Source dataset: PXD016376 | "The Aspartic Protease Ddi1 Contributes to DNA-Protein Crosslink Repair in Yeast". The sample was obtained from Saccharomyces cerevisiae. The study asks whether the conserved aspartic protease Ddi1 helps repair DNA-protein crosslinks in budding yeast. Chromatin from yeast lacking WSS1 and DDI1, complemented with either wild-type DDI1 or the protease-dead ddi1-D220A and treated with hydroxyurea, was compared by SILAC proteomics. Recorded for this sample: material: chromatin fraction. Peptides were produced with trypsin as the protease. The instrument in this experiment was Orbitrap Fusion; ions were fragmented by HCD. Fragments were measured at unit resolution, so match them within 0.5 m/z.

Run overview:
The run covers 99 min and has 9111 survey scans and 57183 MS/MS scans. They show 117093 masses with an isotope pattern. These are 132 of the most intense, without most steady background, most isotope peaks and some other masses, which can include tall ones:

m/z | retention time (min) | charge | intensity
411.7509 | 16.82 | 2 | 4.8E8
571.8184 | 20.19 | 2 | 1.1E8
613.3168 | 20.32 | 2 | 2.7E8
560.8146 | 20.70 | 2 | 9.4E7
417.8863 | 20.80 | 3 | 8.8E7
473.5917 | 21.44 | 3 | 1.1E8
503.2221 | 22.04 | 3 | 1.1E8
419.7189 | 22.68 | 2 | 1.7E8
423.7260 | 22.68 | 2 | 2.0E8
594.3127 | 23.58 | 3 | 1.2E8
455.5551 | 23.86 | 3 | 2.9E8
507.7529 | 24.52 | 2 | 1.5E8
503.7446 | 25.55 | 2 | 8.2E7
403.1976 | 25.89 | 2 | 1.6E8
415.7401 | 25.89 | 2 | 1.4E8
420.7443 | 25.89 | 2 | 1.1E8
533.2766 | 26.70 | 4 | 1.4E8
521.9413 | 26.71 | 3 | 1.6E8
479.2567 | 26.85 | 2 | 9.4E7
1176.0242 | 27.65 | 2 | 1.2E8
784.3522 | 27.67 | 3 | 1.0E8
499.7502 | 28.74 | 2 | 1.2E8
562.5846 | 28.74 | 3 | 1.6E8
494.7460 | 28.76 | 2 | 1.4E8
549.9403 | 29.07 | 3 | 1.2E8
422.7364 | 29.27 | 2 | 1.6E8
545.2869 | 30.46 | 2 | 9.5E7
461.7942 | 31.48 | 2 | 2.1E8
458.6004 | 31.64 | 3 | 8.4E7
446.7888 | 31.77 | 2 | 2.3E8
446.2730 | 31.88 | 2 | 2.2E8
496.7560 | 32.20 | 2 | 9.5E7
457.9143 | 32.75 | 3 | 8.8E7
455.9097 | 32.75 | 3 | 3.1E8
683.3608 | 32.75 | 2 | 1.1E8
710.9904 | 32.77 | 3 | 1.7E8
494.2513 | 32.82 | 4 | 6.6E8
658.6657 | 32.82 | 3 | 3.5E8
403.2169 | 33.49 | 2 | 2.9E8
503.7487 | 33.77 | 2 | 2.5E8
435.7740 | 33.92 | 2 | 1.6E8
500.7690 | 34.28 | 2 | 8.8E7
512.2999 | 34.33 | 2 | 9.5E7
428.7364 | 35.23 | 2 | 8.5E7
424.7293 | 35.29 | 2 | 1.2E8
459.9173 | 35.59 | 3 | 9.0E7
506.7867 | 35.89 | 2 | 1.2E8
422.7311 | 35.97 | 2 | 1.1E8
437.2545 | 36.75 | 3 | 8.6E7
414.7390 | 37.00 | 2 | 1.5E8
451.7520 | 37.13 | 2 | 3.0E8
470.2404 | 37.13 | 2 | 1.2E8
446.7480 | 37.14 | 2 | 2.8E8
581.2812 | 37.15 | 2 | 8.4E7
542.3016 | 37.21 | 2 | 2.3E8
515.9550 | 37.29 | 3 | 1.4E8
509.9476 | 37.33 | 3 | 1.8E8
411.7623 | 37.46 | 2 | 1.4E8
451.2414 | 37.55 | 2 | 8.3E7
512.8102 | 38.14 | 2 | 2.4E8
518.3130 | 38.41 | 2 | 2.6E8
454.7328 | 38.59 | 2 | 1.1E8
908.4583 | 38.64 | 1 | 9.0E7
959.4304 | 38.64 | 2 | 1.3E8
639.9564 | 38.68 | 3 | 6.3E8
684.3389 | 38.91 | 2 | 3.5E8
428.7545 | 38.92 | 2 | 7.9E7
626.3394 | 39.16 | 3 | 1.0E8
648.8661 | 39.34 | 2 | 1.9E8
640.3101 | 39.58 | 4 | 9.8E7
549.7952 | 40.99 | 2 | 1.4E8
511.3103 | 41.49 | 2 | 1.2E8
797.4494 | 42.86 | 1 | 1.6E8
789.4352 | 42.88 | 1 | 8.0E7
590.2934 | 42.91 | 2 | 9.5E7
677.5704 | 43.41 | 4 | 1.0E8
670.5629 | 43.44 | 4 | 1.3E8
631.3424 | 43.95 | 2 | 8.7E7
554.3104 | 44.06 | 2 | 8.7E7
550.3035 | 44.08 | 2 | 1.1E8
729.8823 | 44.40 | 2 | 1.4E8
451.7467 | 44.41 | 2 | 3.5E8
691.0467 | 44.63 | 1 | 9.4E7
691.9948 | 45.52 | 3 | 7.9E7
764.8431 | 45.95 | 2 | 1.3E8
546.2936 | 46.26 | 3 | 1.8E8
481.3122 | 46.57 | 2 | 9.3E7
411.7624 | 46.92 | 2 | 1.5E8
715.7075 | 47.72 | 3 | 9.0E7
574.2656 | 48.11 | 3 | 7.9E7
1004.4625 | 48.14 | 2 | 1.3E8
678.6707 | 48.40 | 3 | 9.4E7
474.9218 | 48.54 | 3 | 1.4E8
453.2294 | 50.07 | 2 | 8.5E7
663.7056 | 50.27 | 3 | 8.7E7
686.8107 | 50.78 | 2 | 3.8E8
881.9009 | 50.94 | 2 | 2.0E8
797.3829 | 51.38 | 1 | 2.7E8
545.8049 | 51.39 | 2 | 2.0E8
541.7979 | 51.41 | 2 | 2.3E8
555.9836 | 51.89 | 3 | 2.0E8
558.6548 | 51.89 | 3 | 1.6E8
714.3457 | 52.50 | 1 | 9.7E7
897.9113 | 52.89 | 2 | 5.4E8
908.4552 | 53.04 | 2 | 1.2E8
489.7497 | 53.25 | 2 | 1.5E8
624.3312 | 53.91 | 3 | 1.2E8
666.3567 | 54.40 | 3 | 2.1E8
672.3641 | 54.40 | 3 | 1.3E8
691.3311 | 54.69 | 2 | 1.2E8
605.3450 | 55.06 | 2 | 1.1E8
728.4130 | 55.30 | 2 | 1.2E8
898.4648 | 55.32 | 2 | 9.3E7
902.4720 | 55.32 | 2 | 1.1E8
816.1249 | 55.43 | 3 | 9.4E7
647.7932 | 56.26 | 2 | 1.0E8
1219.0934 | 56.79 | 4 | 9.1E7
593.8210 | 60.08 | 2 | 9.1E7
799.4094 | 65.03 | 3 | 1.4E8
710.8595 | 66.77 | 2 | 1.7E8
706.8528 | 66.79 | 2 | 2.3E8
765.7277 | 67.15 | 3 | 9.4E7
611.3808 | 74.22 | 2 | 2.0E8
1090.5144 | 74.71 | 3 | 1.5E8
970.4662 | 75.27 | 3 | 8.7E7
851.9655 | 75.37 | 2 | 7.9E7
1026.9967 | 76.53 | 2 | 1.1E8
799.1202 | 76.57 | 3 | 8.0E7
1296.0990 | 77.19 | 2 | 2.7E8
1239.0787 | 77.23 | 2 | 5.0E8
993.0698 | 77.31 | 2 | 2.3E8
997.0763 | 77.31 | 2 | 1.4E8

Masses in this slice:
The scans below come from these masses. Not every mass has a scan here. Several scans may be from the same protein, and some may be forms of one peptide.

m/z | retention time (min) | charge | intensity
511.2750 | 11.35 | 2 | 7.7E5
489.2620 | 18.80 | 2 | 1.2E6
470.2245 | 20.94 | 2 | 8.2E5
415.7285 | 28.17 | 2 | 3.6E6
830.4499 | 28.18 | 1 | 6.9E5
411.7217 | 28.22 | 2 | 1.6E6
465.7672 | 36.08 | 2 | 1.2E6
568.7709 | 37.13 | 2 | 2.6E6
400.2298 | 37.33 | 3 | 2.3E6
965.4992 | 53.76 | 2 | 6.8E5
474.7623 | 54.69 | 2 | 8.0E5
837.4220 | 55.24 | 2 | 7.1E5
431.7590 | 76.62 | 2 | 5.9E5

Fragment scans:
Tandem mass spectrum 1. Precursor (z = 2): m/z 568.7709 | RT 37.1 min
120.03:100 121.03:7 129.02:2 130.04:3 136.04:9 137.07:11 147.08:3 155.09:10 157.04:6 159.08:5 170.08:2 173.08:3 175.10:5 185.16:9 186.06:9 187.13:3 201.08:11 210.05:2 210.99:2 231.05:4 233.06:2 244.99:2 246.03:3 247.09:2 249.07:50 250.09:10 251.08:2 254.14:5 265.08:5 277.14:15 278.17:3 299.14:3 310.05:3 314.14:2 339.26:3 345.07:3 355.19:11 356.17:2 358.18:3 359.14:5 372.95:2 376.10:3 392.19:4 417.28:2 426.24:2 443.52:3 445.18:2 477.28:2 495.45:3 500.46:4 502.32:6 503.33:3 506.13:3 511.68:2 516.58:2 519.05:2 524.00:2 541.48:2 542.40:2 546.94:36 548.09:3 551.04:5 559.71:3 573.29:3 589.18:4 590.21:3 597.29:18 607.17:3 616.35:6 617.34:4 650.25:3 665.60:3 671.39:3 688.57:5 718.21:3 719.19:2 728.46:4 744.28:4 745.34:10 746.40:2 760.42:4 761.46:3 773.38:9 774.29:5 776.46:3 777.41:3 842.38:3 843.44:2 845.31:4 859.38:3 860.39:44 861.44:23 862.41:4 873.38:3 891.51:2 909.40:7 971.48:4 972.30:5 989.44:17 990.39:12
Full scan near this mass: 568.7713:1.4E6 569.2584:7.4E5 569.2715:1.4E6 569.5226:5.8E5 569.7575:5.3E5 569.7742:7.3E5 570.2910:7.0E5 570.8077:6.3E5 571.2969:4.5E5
Best candidate: FEDENFTVK[Label:13C(6)15N(2)] (99%)
From: Peptidyl-prolyl cis-trans isomerase CPR6 (CPR6, P53691)
Peak labels: y1-H2O+ at 137.07, y1+ at 155.09, a2+ at 249.07, y2+ at 254.14, b2+ at 277.14, y3+ at 355.19, y3+ isotope at 356.17, b3+ at 392.19, y4+ at 502.32, y5+ at 616.35, y6+ at 745.34, y6+ isotope at 746.40, y7-H2O+ at 842.38, y7+ at 860.39, y7+ isotope at 861.44, y8+ at 989.44, y8+ isotope at 990.39

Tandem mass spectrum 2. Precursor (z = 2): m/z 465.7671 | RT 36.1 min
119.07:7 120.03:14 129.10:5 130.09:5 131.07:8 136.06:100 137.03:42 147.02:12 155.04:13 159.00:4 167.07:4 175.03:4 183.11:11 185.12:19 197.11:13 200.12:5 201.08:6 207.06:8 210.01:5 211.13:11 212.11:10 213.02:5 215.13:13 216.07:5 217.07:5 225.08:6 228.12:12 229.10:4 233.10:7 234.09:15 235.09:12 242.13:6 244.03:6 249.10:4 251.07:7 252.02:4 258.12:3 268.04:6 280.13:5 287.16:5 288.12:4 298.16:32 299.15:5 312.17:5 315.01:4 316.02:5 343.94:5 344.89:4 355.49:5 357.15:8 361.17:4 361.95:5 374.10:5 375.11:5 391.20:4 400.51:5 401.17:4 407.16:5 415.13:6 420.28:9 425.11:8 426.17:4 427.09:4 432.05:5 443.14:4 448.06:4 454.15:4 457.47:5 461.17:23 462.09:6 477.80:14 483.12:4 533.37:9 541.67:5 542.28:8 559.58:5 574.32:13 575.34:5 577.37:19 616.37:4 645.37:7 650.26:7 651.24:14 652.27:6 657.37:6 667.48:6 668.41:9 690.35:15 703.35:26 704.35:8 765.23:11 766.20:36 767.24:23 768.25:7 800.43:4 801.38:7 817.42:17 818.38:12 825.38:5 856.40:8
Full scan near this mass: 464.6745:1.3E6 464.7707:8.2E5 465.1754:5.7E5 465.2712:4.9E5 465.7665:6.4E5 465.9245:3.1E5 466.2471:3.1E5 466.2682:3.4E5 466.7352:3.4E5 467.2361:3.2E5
Best candidate: LNEIYIR[Label:13C(6)15N(4)] (99%)
From: LSM complex subunit LSM4 (LSM4, P40070)
Peak labels: imm. Y at 136.06, y1-H2O+ at 167.07, y1+ at 185.12, a2+ at 200.12, b2-H2O+ at 210.01, b2-NH3+ at 211.13, b2+ at 228.12, y2-H2O+ at 280.13, y2+ at 298.16, b3+ at 357.15, y3+ at 461.17, y3+ isotope at 462.09, y4+ at 574.32, y4+ isotope at 575.34, y5+ at 703.35, y5+ isotope at 704.35, y6-NH3+ at 800.43, y6+ at 817.42

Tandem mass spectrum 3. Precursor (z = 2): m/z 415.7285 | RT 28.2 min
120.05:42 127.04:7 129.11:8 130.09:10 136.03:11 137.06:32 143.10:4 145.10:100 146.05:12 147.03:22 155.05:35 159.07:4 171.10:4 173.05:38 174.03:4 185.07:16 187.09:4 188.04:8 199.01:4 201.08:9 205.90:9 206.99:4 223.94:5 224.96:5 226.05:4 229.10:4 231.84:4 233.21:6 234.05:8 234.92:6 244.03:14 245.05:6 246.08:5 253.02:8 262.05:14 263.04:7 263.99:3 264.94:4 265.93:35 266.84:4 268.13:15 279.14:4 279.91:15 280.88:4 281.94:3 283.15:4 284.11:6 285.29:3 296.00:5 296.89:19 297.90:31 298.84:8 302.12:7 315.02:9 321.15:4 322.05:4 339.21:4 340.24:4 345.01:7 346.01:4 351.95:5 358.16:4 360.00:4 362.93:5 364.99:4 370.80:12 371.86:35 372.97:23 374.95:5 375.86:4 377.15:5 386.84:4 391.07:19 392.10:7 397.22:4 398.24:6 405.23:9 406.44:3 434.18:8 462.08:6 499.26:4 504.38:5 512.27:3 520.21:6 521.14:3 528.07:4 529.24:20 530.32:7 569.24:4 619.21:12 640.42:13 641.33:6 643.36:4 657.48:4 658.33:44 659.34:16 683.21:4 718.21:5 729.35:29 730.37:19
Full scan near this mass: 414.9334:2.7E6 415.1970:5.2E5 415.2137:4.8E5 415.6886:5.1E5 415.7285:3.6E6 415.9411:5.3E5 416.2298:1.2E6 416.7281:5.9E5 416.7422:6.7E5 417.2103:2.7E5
Best candidate: TAENFLK[Label:13C(6)15N(2)] (98%)
From: Peptidyl-prolyl cis-trans isomerase CPR6 (CPR6, P53691)
Peak labels: imm. F at 120.05, y1-H2O+ at 137.06, a2+ at 145.10, y1+ at 155.05, b2+ at 173.05, y2+ at 268.13, b3-H2O+ at 284.11, b3+ at 302.12, y3-H2O+ at 397.22, y4-NH3+ at 512.27, y4+ at 529.24, y4+ isotope at 530.32, y5+ at 658.33, y5+ isotope at 659.34, y6+ at 729.35

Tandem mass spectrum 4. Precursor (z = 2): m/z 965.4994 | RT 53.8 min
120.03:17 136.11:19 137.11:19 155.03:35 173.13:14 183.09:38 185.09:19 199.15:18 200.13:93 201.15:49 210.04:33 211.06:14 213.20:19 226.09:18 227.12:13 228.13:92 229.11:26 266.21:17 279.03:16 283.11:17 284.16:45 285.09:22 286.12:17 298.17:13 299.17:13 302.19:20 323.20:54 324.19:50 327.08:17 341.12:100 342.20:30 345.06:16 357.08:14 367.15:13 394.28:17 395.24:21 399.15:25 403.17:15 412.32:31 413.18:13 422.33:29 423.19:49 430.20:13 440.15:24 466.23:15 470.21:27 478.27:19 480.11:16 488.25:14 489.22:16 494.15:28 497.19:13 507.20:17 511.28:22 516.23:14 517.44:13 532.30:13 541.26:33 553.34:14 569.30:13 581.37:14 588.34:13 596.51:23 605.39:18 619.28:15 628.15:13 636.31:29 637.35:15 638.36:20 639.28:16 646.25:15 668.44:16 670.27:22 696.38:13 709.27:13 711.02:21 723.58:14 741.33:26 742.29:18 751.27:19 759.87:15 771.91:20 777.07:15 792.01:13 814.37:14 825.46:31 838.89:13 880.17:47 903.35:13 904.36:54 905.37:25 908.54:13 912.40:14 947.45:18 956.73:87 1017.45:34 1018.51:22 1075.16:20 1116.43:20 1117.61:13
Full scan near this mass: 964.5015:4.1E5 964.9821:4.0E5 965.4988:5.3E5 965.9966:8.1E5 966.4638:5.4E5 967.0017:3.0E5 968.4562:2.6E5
Best candidate: QVLVASSEVLYAEAADEK[Label:13C(6)15N(2)] (99%)
From: Peptidyl-prolyl cis-trans isomerase CPR6 (CPR6, P53691)
Peak labels: imm. Y at 136.11, y1+ at 155.03, a2+ at 200.13, b2-H2O+ at 210.04, b2+ at 228.13, y2+ at 284.16, b3-H2O+ at 323.20, b3+ at 341.12, y3+ at 399.15, b4-H2O+ at 422.33, b4-NH3+ at 423.19, b4+ at 440.15, y4+ at 470.21, b5+ at 511.28, y5+ at 541.26, b6-NH3+ at 581.37, y6+ at 670.27, y7+ at 741.33, b8+ at 814.37, y8+ at 904.36, y8+ isotope at 905.37, parent-H2O++ at 956.73, y9+ at 1017.45, y9+ isotope at 1018.51, y10+ at 1116.43, y10+ isotope at 1117.61

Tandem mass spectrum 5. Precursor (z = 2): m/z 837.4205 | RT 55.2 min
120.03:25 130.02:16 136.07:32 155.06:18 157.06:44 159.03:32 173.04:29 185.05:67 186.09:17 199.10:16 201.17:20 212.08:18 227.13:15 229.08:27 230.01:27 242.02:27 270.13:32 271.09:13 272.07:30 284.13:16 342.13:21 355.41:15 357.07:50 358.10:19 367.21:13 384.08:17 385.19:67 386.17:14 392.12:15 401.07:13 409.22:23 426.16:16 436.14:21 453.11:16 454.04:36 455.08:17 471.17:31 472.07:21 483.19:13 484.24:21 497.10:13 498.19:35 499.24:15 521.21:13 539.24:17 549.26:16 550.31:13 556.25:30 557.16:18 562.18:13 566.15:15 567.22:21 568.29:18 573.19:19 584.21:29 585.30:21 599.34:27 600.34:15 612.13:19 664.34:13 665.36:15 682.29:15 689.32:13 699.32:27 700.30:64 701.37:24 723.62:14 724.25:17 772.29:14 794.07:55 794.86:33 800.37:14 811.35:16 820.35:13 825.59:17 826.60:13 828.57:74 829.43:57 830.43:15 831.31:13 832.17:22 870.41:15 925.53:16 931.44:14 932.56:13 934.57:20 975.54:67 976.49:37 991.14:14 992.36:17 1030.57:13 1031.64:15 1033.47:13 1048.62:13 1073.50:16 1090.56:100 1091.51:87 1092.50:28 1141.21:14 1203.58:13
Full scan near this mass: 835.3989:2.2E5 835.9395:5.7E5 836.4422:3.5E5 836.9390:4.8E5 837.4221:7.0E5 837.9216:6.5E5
Best candidate: SPGDNIDFQTTILSR[Label:13C(6)15N(4)] (99%)
From: Minichromosome maintenance protein 5 (MCM5, P29496)
Peak labels: imm. F at 120.03, a2+ at 157.06, y1+ or b2+ at 185.05, b3+ at 242.02, y2+ at 272.07, b4+ at 357.07, y3-H2O+ at 367.21, y3+ at 385.19, y3+ isotope at 386.17, b5-H2O+ at 453.11, b5-NH3+ at 454.04, b5+ at 471.17, y4+ at 498.19, y4+ isotope at 499.24, a6+ at 556.25, b6-H2O+ at 566.15, b6-NH3+ at 567.22, b6+ at 584.21, y5+ at 599.34, b7+ at 699.32, y6+ at 700.30, y6+ isotope at 701.37, y14++ at 794.07, y8+ at 975.54, y8+ isotope at 976.49, y9-NH3+ at 1073.50, y9+ at 1090.56, y9+ isotope at 1091.51, y10+ at 1203.58

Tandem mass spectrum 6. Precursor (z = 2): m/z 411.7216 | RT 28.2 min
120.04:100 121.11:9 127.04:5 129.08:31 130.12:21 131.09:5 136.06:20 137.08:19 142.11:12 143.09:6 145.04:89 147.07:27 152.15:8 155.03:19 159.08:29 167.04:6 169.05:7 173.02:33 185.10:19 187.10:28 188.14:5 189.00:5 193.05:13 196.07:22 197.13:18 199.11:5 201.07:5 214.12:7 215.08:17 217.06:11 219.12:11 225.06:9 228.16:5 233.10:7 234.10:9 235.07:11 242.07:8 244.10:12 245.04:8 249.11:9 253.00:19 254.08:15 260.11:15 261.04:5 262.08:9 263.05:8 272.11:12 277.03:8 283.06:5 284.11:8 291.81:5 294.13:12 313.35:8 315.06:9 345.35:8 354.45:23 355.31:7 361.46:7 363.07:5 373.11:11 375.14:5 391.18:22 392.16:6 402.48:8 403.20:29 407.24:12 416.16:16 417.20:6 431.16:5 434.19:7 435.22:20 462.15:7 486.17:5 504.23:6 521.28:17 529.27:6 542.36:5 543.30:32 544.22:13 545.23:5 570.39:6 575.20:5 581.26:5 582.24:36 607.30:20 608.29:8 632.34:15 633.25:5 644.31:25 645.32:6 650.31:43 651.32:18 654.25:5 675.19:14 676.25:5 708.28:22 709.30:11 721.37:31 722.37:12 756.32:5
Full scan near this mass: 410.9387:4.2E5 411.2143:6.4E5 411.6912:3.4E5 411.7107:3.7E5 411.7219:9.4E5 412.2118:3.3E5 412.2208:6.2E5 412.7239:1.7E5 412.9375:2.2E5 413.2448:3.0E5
Against scan 3, this peptide measures about 8.01 Da lighter. The peaks in common include that scan's b2+. Moved by the same mass: scan 3's y1+ to 147.07, y2+ to 260.11, y4+ to 521.28, y5+ to 650.31, y6+ to 721.37.
Best candidate: TAENFLK (99%)
From: Peptidyl-prolyl cis-trans isomerase CPR6 (CPR6, P53691)
Peak labels: imm. F at 120.04, y1-H2O+ at 129.08, a2+ at 145.04, y1+ at 147.07, b2-H2O+ at 155.03, b2+ at 173.02, y2+ at 260.11, b3-H2O+ at 284.11, y3+ at 407.24, b4+ at 416.16, y4-NH3+ at 504.23, y4+ at 521.28, y5+ at 650.31, y5+ isotope at 651.32, y6+ at 721.37, y6+ isotope at 722.37

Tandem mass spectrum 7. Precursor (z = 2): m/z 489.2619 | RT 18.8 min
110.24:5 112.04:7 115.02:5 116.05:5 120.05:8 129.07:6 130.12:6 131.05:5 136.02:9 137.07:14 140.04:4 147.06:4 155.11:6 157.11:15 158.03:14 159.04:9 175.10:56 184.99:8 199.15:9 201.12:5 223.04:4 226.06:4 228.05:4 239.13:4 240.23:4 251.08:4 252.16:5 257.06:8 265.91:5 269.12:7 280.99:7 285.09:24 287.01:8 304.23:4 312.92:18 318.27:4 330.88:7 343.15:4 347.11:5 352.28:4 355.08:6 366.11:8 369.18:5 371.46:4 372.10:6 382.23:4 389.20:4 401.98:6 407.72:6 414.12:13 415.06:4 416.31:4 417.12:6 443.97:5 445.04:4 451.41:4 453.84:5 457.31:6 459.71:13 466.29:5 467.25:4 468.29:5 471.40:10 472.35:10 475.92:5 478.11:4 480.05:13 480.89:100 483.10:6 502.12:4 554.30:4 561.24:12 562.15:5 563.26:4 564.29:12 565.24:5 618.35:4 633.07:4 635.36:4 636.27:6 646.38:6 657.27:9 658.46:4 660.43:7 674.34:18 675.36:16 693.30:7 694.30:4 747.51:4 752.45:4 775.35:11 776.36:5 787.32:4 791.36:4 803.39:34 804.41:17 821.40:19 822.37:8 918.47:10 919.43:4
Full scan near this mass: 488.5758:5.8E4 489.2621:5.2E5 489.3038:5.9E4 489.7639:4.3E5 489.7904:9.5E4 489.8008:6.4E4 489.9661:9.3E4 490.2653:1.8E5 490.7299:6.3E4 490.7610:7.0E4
Best candidate: RQEFLER (99%)
From: Large ribosomal subunit protein eL21A (RPL21A, Q02753) (or a close relative)
Peak labels: imm. F at 120.05, a1+ at 129.07, y1-H2O+ at 157.11, y1+ at 175.10, a2+ at 257.06, b2+ at 285.09, y2+ at 304.23, b3+ at 414.12, b3+ isotope at 415.06, parent-H2O++ at 480.05, b4+ at 561.24, b4+ isotope at 562.15, y4+ at 564.29, y4+ isotope at 565.24, b5-NH3+ at 657.27, b5-NH3+ isotope at 658.46, b5+ at 674.34, y5+ at 693.30, y5+ isotope at 694.30, a6+ at 775.35, b6+ at 803.39, y6+ at 821.40, y6+ isotope at 822.37

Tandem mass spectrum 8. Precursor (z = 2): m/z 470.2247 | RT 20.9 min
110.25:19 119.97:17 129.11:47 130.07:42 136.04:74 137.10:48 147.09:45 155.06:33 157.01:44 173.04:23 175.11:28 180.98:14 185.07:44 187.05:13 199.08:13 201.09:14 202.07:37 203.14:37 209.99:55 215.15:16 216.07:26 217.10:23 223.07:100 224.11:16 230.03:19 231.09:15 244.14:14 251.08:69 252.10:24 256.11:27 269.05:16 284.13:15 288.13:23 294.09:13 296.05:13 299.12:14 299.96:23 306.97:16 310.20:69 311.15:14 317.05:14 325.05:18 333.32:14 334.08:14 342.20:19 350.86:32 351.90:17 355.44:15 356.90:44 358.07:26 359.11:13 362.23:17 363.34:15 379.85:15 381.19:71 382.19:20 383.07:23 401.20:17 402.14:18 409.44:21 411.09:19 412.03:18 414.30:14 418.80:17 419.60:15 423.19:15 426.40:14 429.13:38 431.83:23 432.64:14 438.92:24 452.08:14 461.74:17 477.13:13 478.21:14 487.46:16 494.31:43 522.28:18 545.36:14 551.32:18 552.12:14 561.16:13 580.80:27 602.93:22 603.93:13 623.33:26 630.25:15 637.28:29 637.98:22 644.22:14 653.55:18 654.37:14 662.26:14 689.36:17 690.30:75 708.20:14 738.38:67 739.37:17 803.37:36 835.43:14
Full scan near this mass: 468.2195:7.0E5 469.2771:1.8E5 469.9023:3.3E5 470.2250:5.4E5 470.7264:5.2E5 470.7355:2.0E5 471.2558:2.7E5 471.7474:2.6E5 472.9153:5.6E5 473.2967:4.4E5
Best candidate: SNDEIAYK (99%)
From: S-adenosylmethionine permease SAM3 (SAM3, Q08986)
Peak labels: y1-H2O+ at 129.11, imm. Y at 136.04, y1+ at 147.09, b2-NH3+ at 185.07, b2+ at 202.07, b3-H2O+ at 299.12, y2+ at 310.20, b3+ at 317.05, y3+ at 381.19, y3+ isotope at 382.19, y4+ at 494.31, y5+ at 623.33, b6+ at 630.25, y6+ at 738.38, y6+ isotope at 739.37, y7-NH3+ at 835.43

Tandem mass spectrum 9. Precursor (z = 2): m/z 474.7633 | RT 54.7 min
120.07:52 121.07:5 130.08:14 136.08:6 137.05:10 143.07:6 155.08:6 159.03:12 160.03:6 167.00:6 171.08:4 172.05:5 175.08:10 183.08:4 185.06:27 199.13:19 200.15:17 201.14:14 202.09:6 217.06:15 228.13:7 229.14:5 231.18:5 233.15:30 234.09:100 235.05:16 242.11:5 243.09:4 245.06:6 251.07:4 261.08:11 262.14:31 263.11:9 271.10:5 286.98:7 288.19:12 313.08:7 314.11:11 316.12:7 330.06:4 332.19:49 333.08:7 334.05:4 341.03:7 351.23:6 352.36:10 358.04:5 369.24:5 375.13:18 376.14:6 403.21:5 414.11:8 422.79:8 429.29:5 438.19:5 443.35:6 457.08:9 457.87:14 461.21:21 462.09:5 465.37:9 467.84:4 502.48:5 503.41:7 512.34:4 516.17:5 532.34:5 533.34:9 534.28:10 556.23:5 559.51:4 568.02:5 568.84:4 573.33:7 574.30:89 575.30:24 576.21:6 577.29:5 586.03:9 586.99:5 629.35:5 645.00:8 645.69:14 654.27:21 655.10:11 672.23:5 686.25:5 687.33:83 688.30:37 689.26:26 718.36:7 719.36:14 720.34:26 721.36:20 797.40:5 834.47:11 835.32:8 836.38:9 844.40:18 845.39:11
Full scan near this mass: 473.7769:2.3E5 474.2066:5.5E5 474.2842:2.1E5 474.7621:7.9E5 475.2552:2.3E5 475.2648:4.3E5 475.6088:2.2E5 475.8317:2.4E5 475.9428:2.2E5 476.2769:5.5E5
Best candidate: NFILEFR[Label:13C(6)15N(4)] (99%)
From: Minichromosome maintenance protein 5 (MCM5, P29496)
Peak labels: imm. F at 120.07, y1+ at 185.06, a2+ at 234.09, b2-NH3+ at 245.06, b2+ at 262.14, y2-H2O+ at 314.11, y2+ at 332.19, b3+ at 375.13, b3+ isotope at 376.14, y3+ at 461.21, y3+ isotope at 462.09, y4+ at 574.30, y4+ isotope at 575.30, y5+ at 687.33, y5+ isotope at 688.30, y6+ at 834.47, y6+ isotope at 835.32

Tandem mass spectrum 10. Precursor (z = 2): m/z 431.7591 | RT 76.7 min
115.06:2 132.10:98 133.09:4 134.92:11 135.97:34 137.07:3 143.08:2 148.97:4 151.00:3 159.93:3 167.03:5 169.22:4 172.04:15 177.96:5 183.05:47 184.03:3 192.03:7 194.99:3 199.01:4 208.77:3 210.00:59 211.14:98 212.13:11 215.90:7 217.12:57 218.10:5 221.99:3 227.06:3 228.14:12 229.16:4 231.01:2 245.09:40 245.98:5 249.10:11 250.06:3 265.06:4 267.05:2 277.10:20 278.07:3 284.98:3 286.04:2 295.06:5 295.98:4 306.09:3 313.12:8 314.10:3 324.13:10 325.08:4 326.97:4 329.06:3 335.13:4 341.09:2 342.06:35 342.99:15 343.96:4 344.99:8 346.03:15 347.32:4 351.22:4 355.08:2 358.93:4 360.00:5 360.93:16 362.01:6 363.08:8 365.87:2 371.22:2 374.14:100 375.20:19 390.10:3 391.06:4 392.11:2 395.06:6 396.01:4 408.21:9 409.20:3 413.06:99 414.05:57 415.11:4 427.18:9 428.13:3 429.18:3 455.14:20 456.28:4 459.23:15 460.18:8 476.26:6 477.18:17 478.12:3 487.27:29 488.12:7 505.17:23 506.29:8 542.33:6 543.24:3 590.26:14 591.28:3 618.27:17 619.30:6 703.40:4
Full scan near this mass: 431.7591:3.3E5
Best candidate: MLPLYLL (90%)
From: LSM complex subunit LSM4 (LSM4, P40070)
Peak labels: y1+ at 132.10, imm. Y at 135.97, a2+ at 217.12, y2+ or b2+ at 245.09, b3-H2O+ at 324.13, b3+ at 342.06, y3+ at 408.21, y3+ isotope at 409.20, a4+ at 427.18, b4+ at 455.14, b4+ isotope at 456.28, a5+ at 590.26, y5+ or b5+ at 618.27

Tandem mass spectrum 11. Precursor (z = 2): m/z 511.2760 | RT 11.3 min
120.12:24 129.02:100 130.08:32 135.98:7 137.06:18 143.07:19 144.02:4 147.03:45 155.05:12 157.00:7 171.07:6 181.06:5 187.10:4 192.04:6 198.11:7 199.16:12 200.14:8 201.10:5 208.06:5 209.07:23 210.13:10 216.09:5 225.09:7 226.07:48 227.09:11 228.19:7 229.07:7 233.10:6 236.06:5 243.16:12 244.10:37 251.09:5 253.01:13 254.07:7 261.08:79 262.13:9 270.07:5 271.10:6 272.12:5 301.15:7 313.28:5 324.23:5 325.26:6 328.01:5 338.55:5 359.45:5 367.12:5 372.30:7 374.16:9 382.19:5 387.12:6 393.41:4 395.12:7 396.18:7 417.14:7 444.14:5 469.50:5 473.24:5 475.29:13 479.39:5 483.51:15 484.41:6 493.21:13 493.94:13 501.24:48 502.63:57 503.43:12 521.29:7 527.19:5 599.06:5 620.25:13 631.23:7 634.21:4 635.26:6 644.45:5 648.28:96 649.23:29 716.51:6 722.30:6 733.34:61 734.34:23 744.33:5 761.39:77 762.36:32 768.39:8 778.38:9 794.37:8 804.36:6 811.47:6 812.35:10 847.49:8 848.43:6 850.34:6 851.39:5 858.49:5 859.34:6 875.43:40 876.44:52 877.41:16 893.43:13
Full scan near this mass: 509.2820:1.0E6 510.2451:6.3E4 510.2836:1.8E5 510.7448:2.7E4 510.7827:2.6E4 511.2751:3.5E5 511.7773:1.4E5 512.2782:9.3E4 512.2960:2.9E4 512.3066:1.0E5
Best candidate: RNTEFINK (99%)
From: Spindle pole body component SPC42 (SPC42, P36094)
Peak labels: imm. F at 120.12, a1+ or y1-H2O+ at 129.02, y1+ at 147.03, a2+ or y2-H2O+ at 243.16, y2-NH3+ at 244.10, y2+ at 261.08, b2+ at 271.10, y3+ at 374.16, a4+ at 473.24, b4+ at 501.24, parent-H2O++ at 502.63, y4+ at 521.29, b5-NH3+ at 631.23, b5+ at 648.28, b5+ isotope at 649.23, b6-NH3+ at 744.33, b6+ at 761.39, b6+ isotope at 762.36, y7-H2O+ or a7+ at 847.49, b7-NH3+ at 858.49, b7+ at 875.43

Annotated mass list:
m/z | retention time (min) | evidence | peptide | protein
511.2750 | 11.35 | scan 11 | RNTEFINK | SPC42
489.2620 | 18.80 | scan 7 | RQEFLER | RPL21A (or a close relative)
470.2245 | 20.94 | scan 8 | SNDEIAYK | SAM3
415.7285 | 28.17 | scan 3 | TAENFLK[Label:13C(6)15N(2)] | CPR6
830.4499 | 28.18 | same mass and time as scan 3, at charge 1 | TAENFLK[Label:13C(6)15N(2)] | CPR6
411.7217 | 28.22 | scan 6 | TAENFLK | CPR6
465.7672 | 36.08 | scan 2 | LNEIYIR[Label:13C(6)15N(4)] | LSM4
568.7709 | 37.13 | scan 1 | FEDENFTVK[Label:13C(6)15N(2)] | CPR6
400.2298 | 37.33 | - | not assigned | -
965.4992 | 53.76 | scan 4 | QVLVASSEVLYAEAADEK[Label:13C(6)15N(2)] | CPR6
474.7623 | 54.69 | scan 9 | NFILEFR[Label:13C(6)15N(4)] | MCM5
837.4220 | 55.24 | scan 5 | SPGDNIDFQTTILSR[Label:13C(6)15N(4)] | MCM5
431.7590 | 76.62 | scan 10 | MLPLYLL | LSM4

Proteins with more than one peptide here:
- Scans 1, 3, 4 and 6: 3 peptides of Peptidyl-prolyl cis-trans isomerase CPR6 (CPR6, P53691). These scans cover residues 32-38, 92-100 and 288-305 of its 371 residues.
- Scans 2 and 10: 2 peptides of LSM complex subunit LSM4 (LSM4, P40070). These scans cover residues 1-7 and 66-72 of its 187 residues.
- Scans 5 and 9: 2 peptides of Minichromosome maintenance protein 5 (MCM5, P29496). These scans cover residues 33-39 and 535-549 of its 775 residues.